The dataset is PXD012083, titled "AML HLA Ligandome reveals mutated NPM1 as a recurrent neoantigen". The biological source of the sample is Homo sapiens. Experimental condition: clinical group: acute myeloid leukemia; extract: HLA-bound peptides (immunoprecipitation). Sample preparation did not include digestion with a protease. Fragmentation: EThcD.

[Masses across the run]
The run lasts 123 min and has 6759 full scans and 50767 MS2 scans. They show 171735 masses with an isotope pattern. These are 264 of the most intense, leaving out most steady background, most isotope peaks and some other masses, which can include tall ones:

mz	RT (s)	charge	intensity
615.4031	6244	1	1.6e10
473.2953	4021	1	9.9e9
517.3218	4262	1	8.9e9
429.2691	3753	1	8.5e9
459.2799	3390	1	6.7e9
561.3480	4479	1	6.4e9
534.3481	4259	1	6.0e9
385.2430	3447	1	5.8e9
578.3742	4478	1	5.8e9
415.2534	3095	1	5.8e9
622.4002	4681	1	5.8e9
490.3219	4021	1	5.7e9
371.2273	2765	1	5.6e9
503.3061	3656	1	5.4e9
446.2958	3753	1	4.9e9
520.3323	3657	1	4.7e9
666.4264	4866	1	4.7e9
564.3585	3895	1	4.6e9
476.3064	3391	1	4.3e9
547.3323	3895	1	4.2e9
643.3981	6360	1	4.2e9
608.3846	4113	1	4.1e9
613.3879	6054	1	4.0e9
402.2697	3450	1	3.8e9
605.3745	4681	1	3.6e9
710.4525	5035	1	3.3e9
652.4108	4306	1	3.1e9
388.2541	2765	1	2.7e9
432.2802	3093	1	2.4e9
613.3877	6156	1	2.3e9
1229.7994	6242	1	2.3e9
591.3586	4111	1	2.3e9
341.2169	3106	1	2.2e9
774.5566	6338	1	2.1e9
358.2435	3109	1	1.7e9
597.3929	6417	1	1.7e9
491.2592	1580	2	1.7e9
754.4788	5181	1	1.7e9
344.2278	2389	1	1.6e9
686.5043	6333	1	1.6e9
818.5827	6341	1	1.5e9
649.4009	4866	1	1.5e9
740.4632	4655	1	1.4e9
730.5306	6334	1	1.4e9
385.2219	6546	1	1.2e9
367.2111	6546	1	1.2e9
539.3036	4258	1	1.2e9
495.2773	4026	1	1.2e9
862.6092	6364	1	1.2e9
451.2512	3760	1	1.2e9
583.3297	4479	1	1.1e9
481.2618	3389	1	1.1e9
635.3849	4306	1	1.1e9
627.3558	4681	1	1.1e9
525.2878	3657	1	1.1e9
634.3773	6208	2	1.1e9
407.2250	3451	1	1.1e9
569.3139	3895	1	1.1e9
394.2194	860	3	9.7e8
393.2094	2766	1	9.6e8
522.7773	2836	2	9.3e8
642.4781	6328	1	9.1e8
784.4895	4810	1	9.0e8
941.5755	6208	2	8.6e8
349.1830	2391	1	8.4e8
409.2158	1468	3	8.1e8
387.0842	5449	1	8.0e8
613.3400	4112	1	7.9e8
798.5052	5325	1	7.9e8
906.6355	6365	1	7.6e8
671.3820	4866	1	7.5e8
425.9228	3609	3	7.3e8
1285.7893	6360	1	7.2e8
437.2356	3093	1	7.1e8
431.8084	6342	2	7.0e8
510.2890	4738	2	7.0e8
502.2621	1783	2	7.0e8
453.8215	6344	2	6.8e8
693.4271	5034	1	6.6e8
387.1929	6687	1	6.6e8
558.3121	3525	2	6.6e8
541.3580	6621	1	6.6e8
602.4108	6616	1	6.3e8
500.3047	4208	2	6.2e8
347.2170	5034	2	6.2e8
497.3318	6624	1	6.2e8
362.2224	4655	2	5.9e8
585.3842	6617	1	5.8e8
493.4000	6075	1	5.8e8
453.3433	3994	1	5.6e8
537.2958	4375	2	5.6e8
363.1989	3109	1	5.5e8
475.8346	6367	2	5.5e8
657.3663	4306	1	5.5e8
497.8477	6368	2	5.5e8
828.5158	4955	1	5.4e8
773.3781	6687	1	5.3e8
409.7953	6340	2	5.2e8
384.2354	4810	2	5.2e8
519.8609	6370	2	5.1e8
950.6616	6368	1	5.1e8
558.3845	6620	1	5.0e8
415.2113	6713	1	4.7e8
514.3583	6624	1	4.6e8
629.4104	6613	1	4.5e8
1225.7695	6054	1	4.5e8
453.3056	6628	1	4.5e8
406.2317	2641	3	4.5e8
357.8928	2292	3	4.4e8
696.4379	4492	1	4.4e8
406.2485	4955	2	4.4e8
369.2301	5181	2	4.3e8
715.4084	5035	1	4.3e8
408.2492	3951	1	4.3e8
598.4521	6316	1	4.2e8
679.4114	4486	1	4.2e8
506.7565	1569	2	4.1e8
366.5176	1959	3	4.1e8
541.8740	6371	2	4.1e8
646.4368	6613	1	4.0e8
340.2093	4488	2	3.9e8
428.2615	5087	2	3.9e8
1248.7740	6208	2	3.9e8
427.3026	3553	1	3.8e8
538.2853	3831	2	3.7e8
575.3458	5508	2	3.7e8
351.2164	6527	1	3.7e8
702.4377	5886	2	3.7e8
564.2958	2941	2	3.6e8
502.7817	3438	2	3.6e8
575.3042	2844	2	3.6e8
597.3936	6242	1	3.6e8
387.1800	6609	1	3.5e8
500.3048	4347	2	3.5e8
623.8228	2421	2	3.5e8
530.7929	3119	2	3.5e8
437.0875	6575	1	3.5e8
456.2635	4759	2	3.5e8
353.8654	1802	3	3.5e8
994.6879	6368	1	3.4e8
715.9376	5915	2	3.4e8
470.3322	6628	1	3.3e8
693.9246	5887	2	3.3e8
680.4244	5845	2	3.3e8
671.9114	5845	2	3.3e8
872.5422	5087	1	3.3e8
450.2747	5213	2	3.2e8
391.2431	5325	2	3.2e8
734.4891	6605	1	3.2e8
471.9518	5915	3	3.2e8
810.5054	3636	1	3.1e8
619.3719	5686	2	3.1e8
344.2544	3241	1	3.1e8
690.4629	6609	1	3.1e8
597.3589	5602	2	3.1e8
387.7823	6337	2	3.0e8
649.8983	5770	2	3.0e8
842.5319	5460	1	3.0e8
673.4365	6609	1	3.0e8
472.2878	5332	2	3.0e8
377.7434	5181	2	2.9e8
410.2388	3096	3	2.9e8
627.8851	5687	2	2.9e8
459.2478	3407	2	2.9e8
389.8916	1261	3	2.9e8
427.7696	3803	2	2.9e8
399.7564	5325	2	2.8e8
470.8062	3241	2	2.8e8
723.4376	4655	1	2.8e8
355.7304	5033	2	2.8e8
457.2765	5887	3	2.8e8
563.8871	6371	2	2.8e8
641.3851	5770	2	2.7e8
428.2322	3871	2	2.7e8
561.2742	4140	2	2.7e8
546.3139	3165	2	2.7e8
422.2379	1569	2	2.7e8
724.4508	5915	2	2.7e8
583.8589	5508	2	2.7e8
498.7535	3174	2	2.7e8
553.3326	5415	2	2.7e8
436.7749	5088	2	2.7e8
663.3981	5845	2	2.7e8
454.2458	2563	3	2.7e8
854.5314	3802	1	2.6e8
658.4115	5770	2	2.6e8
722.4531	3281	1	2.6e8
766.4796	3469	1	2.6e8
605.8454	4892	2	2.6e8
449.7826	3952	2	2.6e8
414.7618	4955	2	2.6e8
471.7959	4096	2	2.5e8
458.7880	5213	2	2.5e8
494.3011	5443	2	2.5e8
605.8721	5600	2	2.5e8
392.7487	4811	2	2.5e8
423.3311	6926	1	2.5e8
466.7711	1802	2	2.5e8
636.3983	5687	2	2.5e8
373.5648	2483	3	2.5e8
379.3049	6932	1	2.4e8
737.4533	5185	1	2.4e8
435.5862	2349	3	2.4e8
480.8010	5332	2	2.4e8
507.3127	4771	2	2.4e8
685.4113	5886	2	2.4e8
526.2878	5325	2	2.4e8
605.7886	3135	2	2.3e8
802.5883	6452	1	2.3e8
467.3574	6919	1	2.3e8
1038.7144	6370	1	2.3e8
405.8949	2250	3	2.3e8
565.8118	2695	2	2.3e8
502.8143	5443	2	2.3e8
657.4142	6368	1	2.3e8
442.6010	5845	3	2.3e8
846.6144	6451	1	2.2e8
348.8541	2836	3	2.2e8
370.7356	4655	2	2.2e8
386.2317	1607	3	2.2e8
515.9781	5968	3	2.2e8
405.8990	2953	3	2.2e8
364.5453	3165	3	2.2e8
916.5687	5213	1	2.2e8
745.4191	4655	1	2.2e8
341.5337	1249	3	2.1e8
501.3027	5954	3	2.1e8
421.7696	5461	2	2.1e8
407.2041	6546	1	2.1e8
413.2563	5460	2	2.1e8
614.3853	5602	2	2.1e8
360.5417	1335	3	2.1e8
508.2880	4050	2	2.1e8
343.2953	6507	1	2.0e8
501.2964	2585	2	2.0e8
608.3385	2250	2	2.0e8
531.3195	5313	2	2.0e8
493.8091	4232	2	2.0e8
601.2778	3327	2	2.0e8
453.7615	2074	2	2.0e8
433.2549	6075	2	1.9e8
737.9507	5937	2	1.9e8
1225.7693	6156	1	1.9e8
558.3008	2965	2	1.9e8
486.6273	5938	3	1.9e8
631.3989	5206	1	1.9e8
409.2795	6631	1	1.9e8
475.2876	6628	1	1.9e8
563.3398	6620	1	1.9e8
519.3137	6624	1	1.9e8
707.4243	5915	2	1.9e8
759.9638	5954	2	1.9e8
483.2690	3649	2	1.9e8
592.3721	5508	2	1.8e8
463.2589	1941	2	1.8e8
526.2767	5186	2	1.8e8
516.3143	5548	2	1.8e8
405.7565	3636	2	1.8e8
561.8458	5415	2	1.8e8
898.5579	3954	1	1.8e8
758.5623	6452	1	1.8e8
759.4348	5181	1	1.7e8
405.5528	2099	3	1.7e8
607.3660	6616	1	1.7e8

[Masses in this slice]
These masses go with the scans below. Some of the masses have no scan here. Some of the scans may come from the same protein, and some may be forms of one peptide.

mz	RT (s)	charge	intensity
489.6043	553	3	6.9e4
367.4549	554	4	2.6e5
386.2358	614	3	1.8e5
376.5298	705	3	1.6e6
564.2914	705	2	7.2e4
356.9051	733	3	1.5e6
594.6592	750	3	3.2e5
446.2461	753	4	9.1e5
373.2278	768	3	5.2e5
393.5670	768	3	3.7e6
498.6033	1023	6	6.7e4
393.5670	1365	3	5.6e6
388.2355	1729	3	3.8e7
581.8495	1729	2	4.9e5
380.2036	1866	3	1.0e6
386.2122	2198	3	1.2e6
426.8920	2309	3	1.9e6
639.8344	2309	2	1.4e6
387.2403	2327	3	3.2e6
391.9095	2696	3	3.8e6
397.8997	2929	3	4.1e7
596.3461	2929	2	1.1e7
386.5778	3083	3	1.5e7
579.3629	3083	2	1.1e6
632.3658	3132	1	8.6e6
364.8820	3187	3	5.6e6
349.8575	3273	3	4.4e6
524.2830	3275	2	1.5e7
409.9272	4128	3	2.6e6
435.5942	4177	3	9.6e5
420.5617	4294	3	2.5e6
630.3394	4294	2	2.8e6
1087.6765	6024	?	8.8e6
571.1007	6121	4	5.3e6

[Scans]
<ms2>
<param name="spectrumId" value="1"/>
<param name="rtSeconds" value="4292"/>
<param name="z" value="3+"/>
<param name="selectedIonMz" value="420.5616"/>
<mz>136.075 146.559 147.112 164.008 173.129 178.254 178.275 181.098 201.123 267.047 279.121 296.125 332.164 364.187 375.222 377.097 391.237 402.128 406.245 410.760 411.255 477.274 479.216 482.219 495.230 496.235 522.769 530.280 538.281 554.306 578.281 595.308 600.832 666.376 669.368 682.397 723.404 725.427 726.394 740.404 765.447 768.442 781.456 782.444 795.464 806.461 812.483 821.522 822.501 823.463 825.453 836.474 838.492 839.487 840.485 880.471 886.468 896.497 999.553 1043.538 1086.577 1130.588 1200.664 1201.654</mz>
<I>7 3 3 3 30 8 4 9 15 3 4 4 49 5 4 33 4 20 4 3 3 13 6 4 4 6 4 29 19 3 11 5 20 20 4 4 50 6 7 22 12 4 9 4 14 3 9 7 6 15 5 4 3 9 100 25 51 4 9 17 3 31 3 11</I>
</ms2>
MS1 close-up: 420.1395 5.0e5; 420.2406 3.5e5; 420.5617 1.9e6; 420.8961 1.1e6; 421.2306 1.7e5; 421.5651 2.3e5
Annotation: y1 at 147.11, y3 at 391.24, y4 at 554.31, y5 at 682.40, y6 at 781.46, y7 at 896.50, y8²⁺ at 530.28, z3 at 375.22, z4 at 538.28, z5 at 666.38, z6 at 765.45, z7 at 880.47, z8 at 1043.54, b2 at 201.12, b3 at 364.19, b4 at 479.22, b5 at 578.28, c4 at 496.24, c5 at 595.31, c6 at 723.40, c7 at 886.47, c8 at 999.55, c9 at 1130.59, c4-H at 495.23, a2 at 173.13, Y immonium at 136.08
Sequences that fit:
#1 SIYDVKYLMK (prob. 0.99)
Source protein: CCR4-NOT transcription complex subunit 8 (CNOT8, Q9UFF9)

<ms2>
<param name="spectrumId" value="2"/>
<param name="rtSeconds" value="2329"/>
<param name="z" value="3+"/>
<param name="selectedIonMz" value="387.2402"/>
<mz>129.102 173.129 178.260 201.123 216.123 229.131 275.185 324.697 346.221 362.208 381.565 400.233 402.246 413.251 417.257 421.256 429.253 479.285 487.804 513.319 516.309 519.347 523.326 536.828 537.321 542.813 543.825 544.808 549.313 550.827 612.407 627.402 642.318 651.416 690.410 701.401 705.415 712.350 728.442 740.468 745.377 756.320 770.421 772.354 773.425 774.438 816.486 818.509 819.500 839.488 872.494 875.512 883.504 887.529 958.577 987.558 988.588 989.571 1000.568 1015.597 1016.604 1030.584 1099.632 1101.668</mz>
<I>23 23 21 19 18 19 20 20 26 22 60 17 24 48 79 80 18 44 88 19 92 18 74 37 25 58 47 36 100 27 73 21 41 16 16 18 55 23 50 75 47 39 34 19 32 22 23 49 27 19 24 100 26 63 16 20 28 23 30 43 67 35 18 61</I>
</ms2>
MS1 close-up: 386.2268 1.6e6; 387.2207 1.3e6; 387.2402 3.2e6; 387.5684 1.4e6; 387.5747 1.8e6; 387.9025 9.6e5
Annotation: y8²⁺ at 516.31, z5 at 612.41, z6 at 740.47, z7 at 887.53, z8 at 1015.60, b7²⁺ at 479.29, c3 at 421.26, c4 at 549.31, c5 at 705.42, c6 at 818.51, c7²⁺ at 487.80, c8²⁺ at 523.33, z8+H at 1016.60, parent-NH3³⁺ at 381.57
Sequences that fit:
#1 KQFQRLRAL (prob. 0.99)
Source protein: Aldehyde dehydrogenase family 3 member B1 (ALDH3B1, P43353) (or a close relative)

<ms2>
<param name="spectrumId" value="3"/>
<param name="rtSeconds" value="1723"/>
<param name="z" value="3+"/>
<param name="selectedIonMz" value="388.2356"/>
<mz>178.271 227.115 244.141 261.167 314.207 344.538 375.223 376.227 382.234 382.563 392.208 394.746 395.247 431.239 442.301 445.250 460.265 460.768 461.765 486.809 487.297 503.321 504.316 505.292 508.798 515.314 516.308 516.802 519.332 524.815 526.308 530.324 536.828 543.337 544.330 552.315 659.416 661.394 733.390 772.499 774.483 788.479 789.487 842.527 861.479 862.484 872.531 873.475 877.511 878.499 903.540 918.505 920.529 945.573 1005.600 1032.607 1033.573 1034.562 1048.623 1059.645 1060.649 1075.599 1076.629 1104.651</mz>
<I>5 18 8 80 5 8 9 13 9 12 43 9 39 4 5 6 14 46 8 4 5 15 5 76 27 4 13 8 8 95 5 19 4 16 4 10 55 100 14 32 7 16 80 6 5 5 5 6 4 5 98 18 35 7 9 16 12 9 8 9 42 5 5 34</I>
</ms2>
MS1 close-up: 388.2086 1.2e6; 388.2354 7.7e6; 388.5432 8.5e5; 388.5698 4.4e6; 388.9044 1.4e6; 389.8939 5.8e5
Annotation: y4 at 519.33, z3 at 375.22, z5 at 659.42, z6 at 772.50, z7 at 903.54, z8 at 1059.65, z8²⁺ at 530.32, b2 at 244.14, b8²⁺ at 516.31, c2 at 261.17, c3 at 392.21, c4 at 505.29, c5 at 661.39, c6 at 789.49, c6²⁺ at 395.25, c7 at 920.53, c7²⁺ at 460.77, c8 at 1048.62, c8²⁺ at 524.82, z3+H at 376.23, z8+H at 1060.65, b2-NH3 at 227.12, c6-H at 788.48, parent-H2O³⁺ at 382.23, parent-NH3³⁺ at 382.56
Sequences that fit:
#1 SRMIRKMKL (prob. 0.99)
Source protein: Large ribosomal subunit protein eL18 (RPL18, Q07020)

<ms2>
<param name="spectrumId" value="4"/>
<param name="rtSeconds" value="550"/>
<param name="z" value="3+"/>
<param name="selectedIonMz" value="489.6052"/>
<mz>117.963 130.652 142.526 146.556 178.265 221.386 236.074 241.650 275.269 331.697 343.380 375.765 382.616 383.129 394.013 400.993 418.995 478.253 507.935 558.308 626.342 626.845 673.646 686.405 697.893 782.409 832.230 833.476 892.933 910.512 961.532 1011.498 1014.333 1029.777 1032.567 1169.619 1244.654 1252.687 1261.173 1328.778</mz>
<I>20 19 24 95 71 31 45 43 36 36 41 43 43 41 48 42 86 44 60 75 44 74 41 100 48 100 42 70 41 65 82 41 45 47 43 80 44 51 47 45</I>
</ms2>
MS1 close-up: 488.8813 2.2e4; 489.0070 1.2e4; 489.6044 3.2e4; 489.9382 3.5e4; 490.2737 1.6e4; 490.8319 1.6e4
Annotation: z7 at 782.41, z8 at 910.51, z11²⁺ at 626.34, c5 at 558.31, c6 at 686.41, c7 at 833.48, c8 at 961.53, c9 at 1032.57, c10 at 1169.62, c12²⁺ at 697.89, z11+H at 1252.69
Sequences that fit:
#1 AQGQRKFQAHKPA (prob. 0.98)
Source protein: Leydig cell tumor 10 kDa protein homolog (C19orf53, Q9UNZ5)

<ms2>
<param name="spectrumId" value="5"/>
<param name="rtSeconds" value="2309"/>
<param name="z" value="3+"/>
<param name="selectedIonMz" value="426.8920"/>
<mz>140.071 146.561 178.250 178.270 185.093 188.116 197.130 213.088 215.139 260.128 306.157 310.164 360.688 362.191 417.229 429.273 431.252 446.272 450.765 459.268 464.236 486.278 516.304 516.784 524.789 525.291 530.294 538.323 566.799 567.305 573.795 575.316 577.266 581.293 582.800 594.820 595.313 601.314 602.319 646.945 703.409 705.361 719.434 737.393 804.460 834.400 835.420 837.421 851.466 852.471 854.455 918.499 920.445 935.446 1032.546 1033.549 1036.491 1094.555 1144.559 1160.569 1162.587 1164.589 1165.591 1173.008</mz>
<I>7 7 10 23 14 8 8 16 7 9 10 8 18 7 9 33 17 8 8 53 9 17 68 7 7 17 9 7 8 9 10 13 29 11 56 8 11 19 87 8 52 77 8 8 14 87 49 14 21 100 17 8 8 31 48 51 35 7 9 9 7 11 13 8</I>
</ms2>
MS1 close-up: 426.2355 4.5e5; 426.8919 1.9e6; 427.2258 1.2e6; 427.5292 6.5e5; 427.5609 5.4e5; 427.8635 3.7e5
Annotation: y6 at 719.43, y8²⁺ at 459.27, y9²⁺ at 524.79, z4 at 446.27, z5 at 575.32, z6 at 703.41, z7 at 804.46, z9 at 1032.55, z9²⁺ at 516.78, z10²⁺ at 567.31, c5 at 577.27, c6 at 705.36, c7 at 834.40, c8 at 935.45, c9 at 1036.49, c10 at 1164.59, c10²⁺ at 582.80, y10-NH3²⁺ at 566.80, b2-H2O at 213.09, z9 M+1 at 1033.55, c10 M+1 at 1165.59
Sequences that fit:
#1 ETMPTKETTKL (prob. 0.99)
Source protein: Mitotic checkpoint serine/threonine-protein kinase BUB1 beta (BUB1B, O60566)

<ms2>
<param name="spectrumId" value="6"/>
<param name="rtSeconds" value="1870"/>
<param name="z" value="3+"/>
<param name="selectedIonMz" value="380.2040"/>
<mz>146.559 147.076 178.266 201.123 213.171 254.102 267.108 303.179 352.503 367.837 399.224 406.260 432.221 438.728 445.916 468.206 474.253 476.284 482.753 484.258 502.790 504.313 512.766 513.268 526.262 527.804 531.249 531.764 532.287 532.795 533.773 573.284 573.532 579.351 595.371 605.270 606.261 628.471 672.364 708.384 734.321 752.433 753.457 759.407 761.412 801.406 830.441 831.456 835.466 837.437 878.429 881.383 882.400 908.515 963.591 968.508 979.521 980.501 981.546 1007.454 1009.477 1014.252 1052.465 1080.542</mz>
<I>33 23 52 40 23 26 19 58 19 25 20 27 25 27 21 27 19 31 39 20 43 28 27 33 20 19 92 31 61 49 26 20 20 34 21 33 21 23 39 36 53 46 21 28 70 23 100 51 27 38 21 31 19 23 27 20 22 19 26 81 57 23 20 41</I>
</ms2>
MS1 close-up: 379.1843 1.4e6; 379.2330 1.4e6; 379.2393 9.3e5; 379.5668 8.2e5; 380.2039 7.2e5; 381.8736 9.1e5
Annotation: y5 at 595.37, z5 at 579.35, z6 at 708.38, z7 at 837.44, c1 at 147.08, c2 at 303.18, c3 at 432.22, c6 at 830.44, c7²⁺ at 484.26, c8²⁺ at 512.77, c8²⁺ M+1 at 513.27
Sequences that fit:
#1 EREERLHGL (prob. 0.99)
Source protein: Kinesin-like protein KIFC1 (KIFC1, Q9BW19)

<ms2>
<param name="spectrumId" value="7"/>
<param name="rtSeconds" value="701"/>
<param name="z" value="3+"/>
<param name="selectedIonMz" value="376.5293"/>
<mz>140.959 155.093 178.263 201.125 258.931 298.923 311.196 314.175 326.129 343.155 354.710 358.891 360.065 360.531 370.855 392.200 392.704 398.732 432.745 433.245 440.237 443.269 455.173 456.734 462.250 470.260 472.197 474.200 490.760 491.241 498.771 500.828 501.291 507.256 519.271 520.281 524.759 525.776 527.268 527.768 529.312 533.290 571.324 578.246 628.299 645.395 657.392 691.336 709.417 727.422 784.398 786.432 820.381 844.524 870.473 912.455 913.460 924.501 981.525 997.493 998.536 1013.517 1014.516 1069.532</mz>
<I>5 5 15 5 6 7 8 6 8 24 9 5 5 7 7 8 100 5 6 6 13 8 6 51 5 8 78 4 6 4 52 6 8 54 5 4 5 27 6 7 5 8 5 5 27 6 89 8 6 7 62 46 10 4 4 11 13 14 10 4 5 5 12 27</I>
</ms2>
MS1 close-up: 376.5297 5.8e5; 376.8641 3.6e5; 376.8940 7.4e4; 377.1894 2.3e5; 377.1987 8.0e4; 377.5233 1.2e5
Annotation: y7²⁺ at 470.26, y8²⁺ at 498.77, z4 at 501.29, z5 at 657.39, z6 at 786.43, z7²⁺ at 462.25, z8²⁺ at 490.76, b3 at 326.13, b4 at 455.17, c3 at 343.16, c4 at 472.20, c5 at 628.30, c6 at 784.40, c6²⁺ at 392.70, c7 at 912.46, c7²⁺ at 456.73, c8²⁺ at 507.26, z7+H at 924.50, z8+H at 981.53, parent-NH3³⁺ at 370.86
Sequences that fit:
#1 MGHERRQTL (prob. 0.99)
Source protein: Terminal nucleotidyltransferase 5A (TENT5A, Q96IP4) (or a close relative)

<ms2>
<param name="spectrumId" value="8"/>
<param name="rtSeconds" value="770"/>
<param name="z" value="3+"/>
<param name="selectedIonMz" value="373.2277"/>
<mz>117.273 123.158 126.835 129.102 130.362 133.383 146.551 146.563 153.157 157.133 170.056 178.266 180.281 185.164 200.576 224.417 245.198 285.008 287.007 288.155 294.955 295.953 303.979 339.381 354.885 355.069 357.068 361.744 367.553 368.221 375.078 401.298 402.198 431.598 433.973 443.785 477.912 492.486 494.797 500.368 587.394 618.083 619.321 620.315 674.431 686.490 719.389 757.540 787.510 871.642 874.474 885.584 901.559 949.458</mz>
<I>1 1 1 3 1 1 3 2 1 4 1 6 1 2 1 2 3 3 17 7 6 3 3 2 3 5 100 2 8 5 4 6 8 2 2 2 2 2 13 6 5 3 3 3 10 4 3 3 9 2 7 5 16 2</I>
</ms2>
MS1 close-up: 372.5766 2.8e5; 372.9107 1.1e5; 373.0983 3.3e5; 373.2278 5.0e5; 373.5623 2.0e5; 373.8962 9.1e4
Annotation: z6 at 619.32, z8 at 874.47, c2 at 245.20, c3 at 401.30, c4 at 500.37, c5 at 587.39, c6 at 674.43, c7 at 787.51, c8 at 901.56, c9²⁺ at 494.80, y1-H2O at 129.10, z7+H at 719.39, parent-NH3³⁺ at 367.55, int SSL at 288.16, int SSLN at 402.20
Sequences that fit:
#1 KVRVSSLNSK (prob. 0.99)
Source protein: ATP-dependent DNA helicase Q5 (RECQL5, O94762)

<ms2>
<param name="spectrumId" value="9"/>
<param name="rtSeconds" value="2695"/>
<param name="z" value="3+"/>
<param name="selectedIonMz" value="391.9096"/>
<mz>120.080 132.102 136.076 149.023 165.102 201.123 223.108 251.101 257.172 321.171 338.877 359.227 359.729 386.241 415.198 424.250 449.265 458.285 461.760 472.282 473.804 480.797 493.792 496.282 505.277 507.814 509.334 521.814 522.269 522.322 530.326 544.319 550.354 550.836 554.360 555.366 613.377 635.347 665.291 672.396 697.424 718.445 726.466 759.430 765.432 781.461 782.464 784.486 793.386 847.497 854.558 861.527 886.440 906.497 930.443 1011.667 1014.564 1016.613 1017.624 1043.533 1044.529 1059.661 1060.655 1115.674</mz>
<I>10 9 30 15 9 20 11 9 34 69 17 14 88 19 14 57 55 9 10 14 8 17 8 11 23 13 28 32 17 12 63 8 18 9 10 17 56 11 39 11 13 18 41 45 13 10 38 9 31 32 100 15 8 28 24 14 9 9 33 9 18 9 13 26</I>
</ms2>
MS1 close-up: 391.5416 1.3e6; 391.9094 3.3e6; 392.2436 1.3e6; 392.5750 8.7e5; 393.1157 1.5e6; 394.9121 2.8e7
Annotation: y1 at 132.10, z5 at 613.38, z6 at 726.47, z7 at 854.56, b7²⁺ at 472.28, b8²⁺ at 521.81, c2 at 321.17, c3 at 449.27, c5 at 718.45, c5²⁺ at 359.73, c6 at 847.50, c6²⁺ at 424.25, c7²⁺ at 480.80, c8²⁺ at 530.33, z4+H at 458.29, z8+H at 1011.67
Sequences that fit:
#1 M(+15.99)RKIREIVL (prob. 0.99)
Source protein: CCR4-NOT transcription complex subunit 8 (CNOT8, Q9UFF9)

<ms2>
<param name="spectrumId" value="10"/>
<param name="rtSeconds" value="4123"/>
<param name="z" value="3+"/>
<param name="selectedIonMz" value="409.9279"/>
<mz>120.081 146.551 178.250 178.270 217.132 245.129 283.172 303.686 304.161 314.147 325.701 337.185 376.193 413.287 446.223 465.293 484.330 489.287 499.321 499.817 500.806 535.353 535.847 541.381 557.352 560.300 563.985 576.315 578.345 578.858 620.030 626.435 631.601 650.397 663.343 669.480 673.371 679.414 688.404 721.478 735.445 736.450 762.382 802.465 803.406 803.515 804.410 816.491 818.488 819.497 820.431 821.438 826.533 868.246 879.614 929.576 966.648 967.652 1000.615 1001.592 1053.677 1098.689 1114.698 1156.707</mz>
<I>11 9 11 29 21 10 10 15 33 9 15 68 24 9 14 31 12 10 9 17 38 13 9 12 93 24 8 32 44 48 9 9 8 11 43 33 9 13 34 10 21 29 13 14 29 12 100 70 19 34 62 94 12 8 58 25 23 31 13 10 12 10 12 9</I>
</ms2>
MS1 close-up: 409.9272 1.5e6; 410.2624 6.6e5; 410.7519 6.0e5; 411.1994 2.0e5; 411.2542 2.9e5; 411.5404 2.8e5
Annotation: y10²⁺ at 535.35, y11²⁺ at 578.86, z4 at 413.29, z5 at 541.38, z6 at 669.48, z8 at 879.61, z9 at 966.65, z10 at 1053.68, b5 at 446.22, c6 at 560.30, c7 at 688.40, c8 at 816.49, c9 at 929.58, c9²⁺ at 465.29, c10 at 1000.62, c10²⁺ at 500.81, c11²⁺ at 557.35, z9+H at 967.65
Sequences that fit:
#1 ASSSLPKKLALL (prob. 0.99)
Source protein: Leydig cell tumor 10 kDa protein homolog (C19orf53, Q9UNZ5)

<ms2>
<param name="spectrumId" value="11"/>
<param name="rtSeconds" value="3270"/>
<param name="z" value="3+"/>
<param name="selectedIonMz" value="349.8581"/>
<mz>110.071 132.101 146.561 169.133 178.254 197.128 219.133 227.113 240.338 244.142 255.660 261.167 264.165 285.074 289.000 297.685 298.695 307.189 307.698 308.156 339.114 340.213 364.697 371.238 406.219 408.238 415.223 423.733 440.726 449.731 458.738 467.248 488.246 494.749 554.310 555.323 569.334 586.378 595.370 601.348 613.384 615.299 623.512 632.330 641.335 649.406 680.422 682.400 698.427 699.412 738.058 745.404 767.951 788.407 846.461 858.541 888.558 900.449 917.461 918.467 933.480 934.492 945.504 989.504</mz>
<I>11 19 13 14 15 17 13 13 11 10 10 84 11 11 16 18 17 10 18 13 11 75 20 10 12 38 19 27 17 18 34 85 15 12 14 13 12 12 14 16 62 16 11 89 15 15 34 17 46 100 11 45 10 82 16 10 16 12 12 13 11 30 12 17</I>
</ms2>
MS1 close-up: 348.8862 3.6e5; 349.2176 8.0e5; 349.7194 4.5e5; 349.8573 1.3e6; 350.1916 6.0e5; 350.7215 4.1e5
Annotation: y1 at 132.10, y2 at 219.13, z5 at 554.31, z6 at 641.34, z7 at 788.41, b2 at 244.14, b5 at 615.30, b5²⁺ at 308.16, b6²⁺ at 364.70, b7²⁺ at 415.22, b8²⁺ at 458.74, c2 at 261.17, c3 at 408.24, c5 at 632.33, c6 at 745.40, c7 at 846.46, c7²⁺ at 423.73, c8 at 933.48, c8²⁺ at 467.25, b2-NH3 at 227.11, b7-H2O²⁺ at 406.22, b8-H2O²⁺ at 449.73, H immonium at 110.07
Sequences that fit:
#1 SRFSHLTSL (prob. 0.99)
Source protein: La-related protein 1 (LARP1, Q6PKG0)

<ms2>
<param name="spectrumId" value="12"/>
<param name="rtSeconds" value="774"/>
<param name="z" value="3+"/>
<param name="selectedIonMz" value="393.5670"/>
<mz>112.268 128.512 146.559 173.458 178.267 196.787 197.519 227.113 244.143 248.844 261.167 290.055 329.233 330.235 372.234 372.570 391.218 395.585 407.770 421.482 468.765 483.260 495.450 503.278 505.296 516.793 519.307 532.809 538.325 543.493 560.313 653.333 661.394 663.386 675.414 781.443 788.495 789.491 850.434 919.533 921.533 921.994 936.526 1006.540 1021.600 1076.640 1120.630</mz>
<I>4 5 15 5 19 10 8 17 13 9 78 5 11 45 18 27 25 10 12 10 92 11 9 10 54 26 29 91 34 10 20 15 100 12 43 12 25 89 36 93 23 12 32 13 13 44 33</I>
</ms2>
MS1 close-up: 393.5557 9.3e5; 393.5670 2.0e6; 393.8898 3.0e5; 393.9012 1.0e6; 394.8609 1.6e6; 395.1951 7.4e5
Against scan 3, this peptide measures about 15.99 Da heavier. Recurring here: scan 3's b2, c2, c4, c5 and c6. Shifted by that mass, divided by the ion's charge: scan 3's c7 to 936.53, c7²⁺ to 468.77, c8²⁺ to 532.81, z3 to 391.22, z5 to 675.41.
Annotation: z3 at 391.22, z4 at 519.31, z5 at 675.41, z6 at 788.50, z7 at 919.53, z8²⁺ at 538.33, b2 at 244.14, c2 at 261.17, c4 at 505.30, c5 at 661.39, c6 at 789.49, c7 at 936.53, c7²⁺ at 468.77, c8²⁺ at 532.81, z8+H at 1076.64, b2-NH3 at 227.11, parent-CH4SO³⁺ at 372.23
Sequences that fit:
#1 SRMIRKM(+15.99)KL (prob. 0.99)
Source protein: Large ribosomal subunit protein eL18 (RPL18, Q07020)

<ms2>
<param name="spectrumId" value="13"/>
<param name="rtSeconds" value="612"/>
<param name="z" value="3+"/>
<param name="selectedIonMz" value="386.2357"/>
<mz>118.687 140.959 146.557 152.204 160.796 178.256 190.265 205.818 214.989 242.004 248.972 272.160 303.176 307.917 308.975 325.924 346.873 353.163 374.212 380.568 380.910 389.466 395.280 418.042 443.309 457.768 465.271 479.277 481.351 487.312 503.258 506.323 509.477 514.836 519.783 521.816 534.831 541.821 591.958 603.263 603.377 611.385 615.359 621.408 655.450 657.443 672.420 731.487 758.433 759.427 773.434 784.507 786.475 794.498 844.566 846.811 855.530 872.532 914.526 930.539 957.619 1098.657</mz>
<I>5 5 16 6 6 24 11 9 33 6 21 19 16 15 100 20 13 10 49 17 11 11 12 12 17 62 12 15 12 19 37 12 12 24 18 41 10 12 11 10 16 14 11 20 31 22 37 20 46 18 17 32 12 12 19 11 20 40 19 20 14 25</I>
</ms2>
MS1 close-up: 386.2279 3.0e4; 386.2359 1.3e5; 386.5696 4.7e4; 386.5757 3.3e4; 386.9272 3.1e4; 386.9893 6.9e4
Annotation: z5 at 655.45, z7 at 855.53, z8²⁺ at 506.32, c2 at 303.18, c3 at 374.21, c4 at 503.26, c6 at 758.43, c7 at 914.53, c7²⁺ at 457.77, c8²⁺ at 521.82
Sequences that fit:
#1 ERAERVRKL (prob. 0.99)
Source protein: ADP-ribosylation factor-like protein 13B (ARL13B, Q3SXY8)

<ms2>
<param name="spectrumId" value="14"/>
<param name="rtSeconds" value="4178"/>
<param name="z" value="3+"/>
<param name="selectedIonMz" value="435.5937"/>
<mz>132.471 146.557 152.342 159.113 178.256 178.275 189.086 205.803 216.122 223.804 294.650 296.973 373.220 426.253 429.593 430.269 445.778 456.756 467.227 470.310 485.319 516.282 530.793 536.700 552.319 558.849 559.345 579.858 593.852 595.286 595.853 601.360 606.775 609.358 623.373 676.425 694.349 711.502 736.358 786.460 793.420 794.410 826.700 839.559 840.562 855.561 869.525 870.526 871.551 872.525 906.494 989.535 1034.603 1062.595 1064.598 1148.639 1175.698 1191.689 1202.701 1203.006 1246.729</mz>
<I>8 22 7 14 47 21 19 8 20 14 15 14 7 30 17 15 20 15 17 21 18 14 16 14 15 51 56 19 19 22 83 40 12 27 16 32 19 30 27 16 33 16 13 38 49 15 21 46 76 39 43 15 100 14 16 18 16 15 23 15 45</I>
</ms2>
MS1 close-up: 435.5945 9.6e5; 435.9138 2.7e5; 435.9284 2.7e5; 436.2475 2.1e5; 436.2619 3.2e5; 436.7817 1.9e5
Annotation: y7 at 855.56, y8²⁺ at 485.32, y9²⁺ at 558.85, z6 at 711.50, z7 at 839.56, z10²⁺ at 601.36, b2 at 189.09, c4 at 467.23, c5 at 595.29, c6 at 694.35, c7 at 793.42, c8 at 906.49, c9 at 1034.60, c10²⁺ at 595.85, z7+H at 840.56, parent-H2O³⁺ at 429.59
Sequences that fit:
#1 STFNQVVLKRL (prob. 0.99)
Source protein: Large ribosomal subunit protein eL18 (RPL18, Q07020)

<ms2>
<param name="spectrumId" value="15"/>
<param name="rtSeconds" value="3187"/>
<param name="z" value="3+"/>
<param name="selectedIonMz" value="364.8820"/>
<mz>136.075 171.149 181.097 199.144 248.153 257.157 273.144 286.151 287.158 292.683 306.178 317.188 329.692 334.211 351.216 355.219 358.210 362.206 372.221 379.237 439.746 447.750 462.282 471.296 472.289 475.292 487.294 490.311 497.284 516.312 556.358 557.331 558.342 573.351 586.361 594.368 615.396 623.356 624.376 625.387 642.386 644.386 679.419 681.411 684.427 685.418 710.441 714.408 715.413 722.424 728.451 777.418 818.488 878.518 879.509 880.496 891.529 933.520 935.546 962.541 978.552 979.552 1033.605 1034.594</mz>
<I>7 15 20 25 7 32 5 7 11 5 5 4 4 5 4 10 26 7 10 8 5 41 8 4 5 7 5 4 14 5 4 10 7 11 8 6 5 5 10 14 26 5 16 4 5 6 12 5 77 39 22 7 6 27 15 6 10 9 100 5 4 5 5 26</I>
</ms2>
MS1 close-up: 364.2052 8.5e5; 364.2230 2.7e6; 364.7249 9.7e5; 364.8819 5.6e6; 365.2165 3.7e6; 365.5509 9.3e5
Annotation: y5²⁺ at 292.68, y7²⁺ at 447.75, y8²⁺ at 497.28, z3 at 372.22, z4 at 471.30, z6 at 715.41, z6²⁺ at 358.21, z7²⁺ at 439.75, b2 at 199.14, b3 at 362.21, c3 at 379.24, c5 at 623.36, c6 at 722.42, c7 at 878.52, c8 at 935.55, y6-NH3 at 714.41, z8+H at 978.55, a2 at 171.15, a3 at 334.21, Y immonium at 136.08
Sequences that fit:
#1 VVYFPVRGR (prob. 0.99)
Source protein: Glutathione S-transferase P (GSTP1, P09211)

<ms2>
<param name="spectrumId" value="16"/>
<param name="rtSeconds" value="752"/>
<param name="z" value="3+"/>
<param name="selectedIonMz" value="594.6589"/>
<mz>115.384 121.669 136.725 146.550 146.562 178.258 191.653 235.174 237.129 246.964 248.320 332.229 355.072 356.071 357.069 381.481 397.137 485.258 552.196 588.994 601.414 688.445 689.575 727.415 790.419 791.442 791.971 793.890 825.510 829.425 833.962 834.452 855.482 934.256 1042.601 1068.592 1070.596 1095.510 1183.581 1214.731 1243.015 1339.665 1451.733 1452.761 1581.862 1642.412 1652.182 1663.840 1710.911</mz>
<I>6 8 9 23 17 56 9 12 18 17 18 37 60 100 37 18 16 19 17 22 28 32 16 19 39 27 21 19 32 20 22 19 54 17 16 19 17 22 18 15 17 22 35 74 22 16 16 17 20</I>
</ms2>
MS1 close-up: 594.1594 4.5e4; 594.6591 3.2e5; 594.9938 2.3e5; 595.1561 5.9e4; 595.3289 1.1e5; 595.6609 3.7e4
Annotation: z8 at 829.43, z10 at 1095.51, z13 at 1451.73, z14²⁺ at 790.42, c3 at 332.23, c5 at 601.41, c6 at 688.45, c7 at 825.51, c9 at 1068.59, c13²⁺ at 727.42, c14 at 1581.86, c14²⁺ at 791.44, c15²⁺ at 855.48, z12+H at 1339.67, z13+H at 1452.76, parent-NH3³⁺ at 588.99
Sequences that fit:
#1 VSKLRSHENKSVAQQA (prob. 0.99)
Source protein: Rap1 GTPase-GDP dissociation stimulator 1 (RAP1GDS1, P52306)

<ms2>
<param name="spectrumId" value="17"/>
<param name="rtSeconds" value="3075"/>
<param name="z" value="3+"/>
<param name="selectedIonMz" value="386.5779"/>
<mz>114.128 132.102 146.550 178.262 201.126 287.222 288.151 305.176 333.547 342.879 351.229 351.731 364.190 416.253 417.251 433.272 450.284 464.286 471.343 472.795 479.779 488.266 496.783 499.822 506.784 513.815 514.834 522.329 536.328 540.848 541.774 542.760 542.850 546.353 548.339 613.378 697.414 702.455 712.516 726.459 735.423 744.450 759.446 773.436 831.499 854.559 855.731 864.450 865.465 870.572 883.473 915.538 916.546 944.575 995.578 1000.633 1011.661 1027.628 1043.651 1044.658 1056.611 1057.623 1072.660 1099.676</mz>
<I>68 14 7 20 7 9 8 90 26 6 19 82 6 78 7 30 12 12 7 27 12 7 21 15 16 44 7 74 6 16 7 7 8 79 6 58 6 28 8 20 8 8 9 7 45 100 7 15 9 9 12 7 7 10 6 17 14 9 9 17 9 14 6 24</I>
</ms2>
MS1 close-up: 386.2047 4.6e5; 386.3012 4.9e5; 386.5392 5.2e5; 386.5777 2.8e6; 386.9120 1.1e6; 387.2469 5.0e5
Relative to scan 9, this peptide measures about 16.00 Da lighter. The peaks in common include scan 9's y1, z5, z6 and z7. Shifted by that mass, divided by the ion's charge: scan 9's b7²⁺ to 464.29, b8²⁺ to 513.82, c2 to 305.18, c3 to 433.27, c5 to 702.46.
Annotation: y1 at 132.10, y7 at 870.57, z5 at 613.38, z6 at 726.46, z7 at 854.56, b2 at 288.15, b7²⁺ at 464.29, b8²⁺ at 513.82, c2 at 305.18, c3 at 433.27, c4 at 546.35, c5 at 702.46, c5²⁺ at 351.73, c6 at 831.50, c6²⁺ at 416.25, c7 at 944.58, c7²⁺ at 472.80, c8 at 1043.65, c8²⁺ at 522.33, z8+H at 1011.66
Sequences that fit:
#1 MRKIREIVL (prob. 0.99)
Source protein: CCR4-NOT transcription complex subunit 8 (CNOT8, Q9UFF9)

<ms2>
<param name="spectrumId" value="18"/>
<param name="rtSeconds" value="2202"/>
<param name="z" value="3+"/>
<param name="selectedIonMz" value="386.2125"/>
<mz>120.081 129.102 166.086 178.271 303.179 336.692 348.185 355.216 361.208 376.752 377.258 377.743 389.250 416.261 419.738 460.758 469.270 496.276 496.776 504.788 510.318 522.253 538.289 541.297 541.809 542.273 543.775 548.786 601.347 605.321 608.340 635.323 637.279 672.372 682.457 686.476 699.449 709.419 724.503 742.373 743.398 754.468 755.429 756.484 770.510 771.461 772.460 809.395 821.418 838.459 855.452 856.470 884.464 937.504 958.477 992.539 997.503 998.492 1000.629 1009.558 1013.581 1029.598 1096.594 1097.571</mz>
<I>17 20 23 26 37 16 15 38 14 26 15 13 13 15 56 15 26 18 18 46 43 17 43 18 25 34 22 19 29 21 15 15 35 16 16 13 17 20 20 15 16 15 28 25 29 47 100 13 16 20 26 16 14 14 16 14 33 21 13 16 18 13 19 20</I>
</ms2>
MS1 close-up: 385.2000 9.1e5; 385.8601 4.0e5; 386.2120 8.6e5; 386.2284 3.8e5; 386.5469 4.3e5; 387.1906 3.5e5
Annotation: y1 at 166.09, z5 at 605.32, z6 at 742.37, z7 at 855.45, b7²⁺ at 460.76, b8²⁺ at 496.28, c2 at 303.18, c3 at 416.26, c5 at 709.42, c5²⁺ at 355.22, c6 at 838.46, c6²⁺ at 419.74, c7²⁺ at 469.27, c8²⁺ at 504.79, y8-H2O at 1009.56, z7+H at 856.47, F immonium at 120.08, b8²⁺ M+1 at 496.78
Sequences that fit:
#1 ERIHREVAF (prob. 0.99)
Source protein: U3 small nucleolar RNA-associated protein 14 homolog A (UTP14A, Q9BVJ6)

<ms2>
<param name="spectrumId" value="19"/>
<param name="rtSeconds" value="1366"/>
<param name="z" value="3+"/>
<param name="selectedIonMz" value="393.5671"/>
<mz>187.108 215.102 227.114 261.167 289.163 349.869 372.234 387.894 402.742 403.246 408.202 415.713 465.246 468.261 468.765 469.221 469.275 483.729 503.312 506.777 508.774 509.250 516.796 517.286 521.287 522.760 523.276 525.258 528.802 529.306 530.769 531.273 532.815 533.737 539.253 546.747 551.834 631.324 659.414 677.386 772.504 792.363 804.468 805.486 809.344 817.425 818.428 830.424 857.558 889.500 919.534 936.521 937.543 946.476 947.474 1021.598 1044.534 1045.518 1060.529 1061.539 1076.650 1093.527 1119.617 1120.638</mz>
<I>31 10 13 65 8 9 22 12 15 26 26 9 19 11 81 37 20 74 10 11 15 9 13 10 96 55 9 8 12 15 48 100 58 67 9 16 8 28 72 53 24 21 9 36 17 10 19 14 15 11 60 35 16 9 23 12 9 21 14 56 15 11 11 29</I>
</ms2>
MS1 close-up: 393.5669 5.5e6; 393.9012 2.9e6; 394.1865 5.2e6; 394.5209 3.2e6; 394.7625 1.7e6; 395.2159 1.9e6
Same precursor as scan 12, but 10 min later. A modification may sit on another residue here, which would move the fragments between the two sites. The peaks in common include scan 12's c2, c7, c7²⁺, c8²⁺ and z7.
Annotation: z4 at 503.31, z5 at 659.41, z6 at 772.50, z7 at 919.53, c2 at 261.17, c3 at 408.20, c4 at 521.29, c5 at 677.39, c6 at 805.49, c6²⁺ at 403.25, c7 at 936.52, c7²⁺ at 468.77, c8²⁺ at 532.82, z8+H at 1076.65, b2-NH3 at 227.11, parent-CH4SO³⁺ at 372.23, parent-NH3³⁺ at 387.89
Sequences that fit:
#1 SRM(+15.99)IRKMKL (prob. 0.99)
Source protein: Large ribosomal subunit protein eL18 (RPL18, Q07020)

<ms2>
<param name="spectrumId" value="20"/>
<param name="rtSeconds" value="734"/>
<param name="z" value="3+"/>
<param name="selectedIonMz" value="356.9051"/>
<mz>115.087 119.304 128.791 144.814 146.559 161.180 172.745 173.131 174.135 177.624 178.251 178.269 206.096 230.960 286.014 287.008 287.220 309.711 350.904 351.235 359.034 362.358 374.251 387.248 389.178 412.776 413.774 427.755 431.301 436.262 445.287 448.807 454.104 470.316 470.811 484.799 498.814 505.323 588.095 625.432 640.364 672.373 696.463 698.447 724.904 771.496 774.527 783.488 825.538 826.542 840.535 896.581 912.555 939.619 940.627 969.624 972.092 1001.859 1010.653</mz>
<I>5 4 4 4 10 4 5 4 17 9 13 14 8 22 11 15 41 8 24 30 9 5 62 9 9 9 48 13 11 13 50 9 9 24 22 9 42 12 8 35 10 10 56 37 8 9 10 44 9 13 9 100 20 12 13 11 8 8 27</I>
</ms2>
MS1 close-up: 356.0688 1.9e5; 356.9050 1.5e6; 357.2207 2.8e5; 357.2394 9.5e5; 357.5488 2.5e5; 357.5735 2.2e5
Annotation: z5 at 625.43, z6 at 696.46, z7 at 783.49, z8 at 896.58, c1 at 174.14, c2 at 287.22, c3 at 374.25, c4 at 445.29, c6 at 698.45, c7 at 826.54, c7²⁺ at 413.77, c8 at 939.62, c8²⁺ at 470.32, parent-H2O³⁺ at 350.90, parent-NH3³⁺ at 351.24, c8 M+1 at 940.63
Sequences that fit:
#1 RLSARPKLK (prob. 0.99)
Source protein: Glutathione S-transferase P (GSTP1, P09211)

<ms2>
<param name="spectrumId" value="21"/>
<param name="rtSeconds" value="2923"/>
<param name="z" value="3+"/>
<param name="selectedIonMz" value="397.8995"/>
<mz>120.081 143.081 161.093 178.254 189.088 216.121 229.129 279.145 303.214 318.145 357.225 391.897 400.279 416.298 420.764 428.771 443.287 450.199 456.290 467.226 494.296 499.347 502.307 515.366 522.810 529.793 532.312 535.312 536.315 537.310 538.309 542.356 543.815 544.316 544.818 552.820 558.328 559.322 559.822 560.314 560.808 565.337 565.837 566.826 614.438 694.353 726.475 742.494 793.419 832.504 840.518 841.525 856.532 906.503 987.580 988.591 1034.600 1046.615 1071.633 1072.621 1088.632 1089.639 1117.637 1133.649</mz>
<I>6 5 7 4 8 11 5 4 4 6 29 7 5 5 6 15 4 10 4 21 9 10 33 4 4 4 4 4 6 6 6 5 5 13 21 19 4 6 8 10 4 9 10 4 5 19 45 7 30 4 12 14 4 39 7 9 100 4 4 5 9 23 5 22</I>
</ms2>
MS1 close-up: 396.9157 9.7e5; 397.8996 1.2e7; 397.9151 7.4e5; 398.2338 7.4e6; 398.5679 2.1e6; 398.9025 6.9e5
Relative to scan 14, the neutral mass is about 113.08 Da lighter. Shared peaks include that scan's b2, c4, c6, c7, c8 and c9. Shifted by that mass, divided by the ion's charge: scan 14's y7 to 742.49 (y6 here), y8²⁺ to 428.77 (y7²⁺ here), y9²⁺ to 502.31 (y8²⁺ here), z7 to 726.48 (z6 here), z10²⁺ to 544.82 (z9²⁺ here).
Annotation: y2 at 303.21, y3 at 416.30, y4 at 515.37, y5 at 614.44, y6 at 742.49, y7 at 856.53, y7²⁺ at 428.77, y8²⁺ at 502.31, z3 at 400.28, z4 at 499.35, z6 at 726.48, z7 at 840.52, z7²⁺ at 420.76, z8 at 987.58, z8²⁺ at 494.30, z9 at 1088.63, z9²⁺ at 544.82, b2 at 189.09, b4 at 450.20, c4 at 467.23, c6 at 694.35, c7 at 793.42, c8 at 906.50, c9 at 1034.60, y9-NH3²⁺ at 544.32, z7+H at 841.53, z8+H at 988.59, z9+H at 1089.64, b3-H2O at 318.15, a2 at 161.09, parent-H2O³⁺ at 391.90, F immonium at 120.08
Sequences that fit:
#1 STFNQVVLKR (prob. 0.99)
Source protein: Large ribosomal subunit protein eL18 (RPL18, Q07020)

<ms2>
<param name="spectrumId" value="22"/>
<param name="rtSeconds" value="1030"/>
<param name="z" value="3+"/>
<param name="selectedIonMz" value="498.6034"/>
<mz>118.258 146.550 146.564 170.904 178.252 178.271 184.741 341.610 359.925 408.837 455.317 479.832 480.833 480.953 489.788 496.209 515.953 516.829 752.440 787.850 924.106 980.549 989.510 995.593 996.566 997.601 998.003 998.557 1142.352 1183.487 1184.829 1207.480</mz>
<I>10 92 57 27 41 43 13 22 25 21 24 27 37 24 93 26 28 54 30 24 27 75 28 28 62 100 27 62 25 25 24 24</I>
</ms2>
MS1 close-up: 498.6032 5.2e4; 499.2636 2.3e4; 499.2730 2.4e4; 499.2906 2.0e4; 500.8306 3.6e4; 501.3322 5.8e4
Annotation: nothing assigned
Sequences that fit: no reliable match

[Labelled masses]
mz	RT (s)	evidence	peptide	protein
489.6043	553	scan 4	AQGQRKFQAHKPA	C19orf53
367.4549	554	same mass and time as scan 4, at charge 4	AQGQRKFQAHKPA	C19orf53
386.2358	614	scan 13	ERAERVRKL	ARL13B
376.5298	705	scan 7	MGHERRQTL	TENT5A (or a close relative)
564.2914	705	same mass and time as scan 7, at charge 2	MGHERRQTL	TENT5A (or a close relative)
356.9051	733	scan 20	RLSARPKLK	GSTP1
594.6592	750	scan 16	VSKLRSHENKSVAQQA	RAP1GDS1
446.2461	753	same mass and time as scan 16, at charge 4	VSKLRSHENKSVAQQA	RAP1GDS1
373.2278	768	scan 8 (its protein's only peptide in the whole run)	KVRVSSLNSK	RECQL5 (rests on one peptide)
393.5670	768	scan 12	SRMIRKM(+15.99)KL	RPL18
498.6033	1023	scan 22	unknown	-
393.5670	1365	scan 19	SRM(+15.99)IRKMKL	RPL18
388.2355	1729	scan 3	SRMIRKMKL	RPL18
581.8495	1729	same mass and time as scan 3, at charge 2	SRMIRKMKL	RPL18
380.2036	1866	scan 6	EREERLHGL	KIFC1
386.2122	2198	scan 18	ERIHREVAF	UTP14A
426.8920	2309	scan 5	ETMPTKETTKL	BUB1B
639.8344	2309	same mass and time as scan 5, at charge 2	ETMPTKETTKL	BUB1B
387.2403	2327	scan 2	KQFQRLRAL	ALDH3B1 (or a close relative)
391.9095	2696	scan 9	M(+15.99)RKIREIVL	CNOT8
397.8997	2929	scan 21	STFNQVVLKR	RPL18
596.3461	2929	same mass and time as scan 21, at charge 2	STFNQVVLKR	RPL18
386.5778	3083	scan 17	MRKIREIVL	CNOT8
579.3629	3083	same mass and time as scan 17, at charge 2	MRKIREIVL	CNOT8
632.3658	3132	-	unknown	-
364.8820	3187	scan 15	VVYFPVRGR	GSTP1
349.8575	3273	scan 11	SRFSHLTSL	LARP1
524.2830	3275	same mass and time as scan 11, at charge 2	SRFSHLTSL	LARP1
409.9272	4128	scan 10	ASSSLPKKLALL	C19orf53
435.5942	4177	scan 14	STFNQVVLKRL	RPL18
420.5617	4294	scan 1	SIYDVKYLMK	CNOT8
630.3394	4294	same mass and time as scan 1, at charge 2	SIYDVKYLMK	CNOT8
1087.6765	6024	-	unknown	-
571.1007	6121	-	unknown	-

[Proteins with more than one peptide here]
- Scans 1, 9 and 17: 2 peptides of CCR4-NOT transcription complex subunit 8 (CNOT8, Q9UFF9). These scans cover residues 24-32 and 191-200 of its 292 residues.
- Scans 3, 12, 14, 19 and 21: 3 peptides of Large ribosomal subunit protein eL18 (RPL18, Q07020). These scans cover residues 41-51 and 64-72 of its 188 residues.
- Scans 4 and 10: 2 peptides of Leydig cell tumor 10 kDa protein homolog (C19orf53, Q9UNZ5). These scans cover residues 2-14 and 69-80 of its 99 residues.
- Scans 15 and 20: 2 peptides of Glutathione S-transferase P (GSTP1, P09211). These scans cover residues 6-14 and 183-191 of its 210 residues.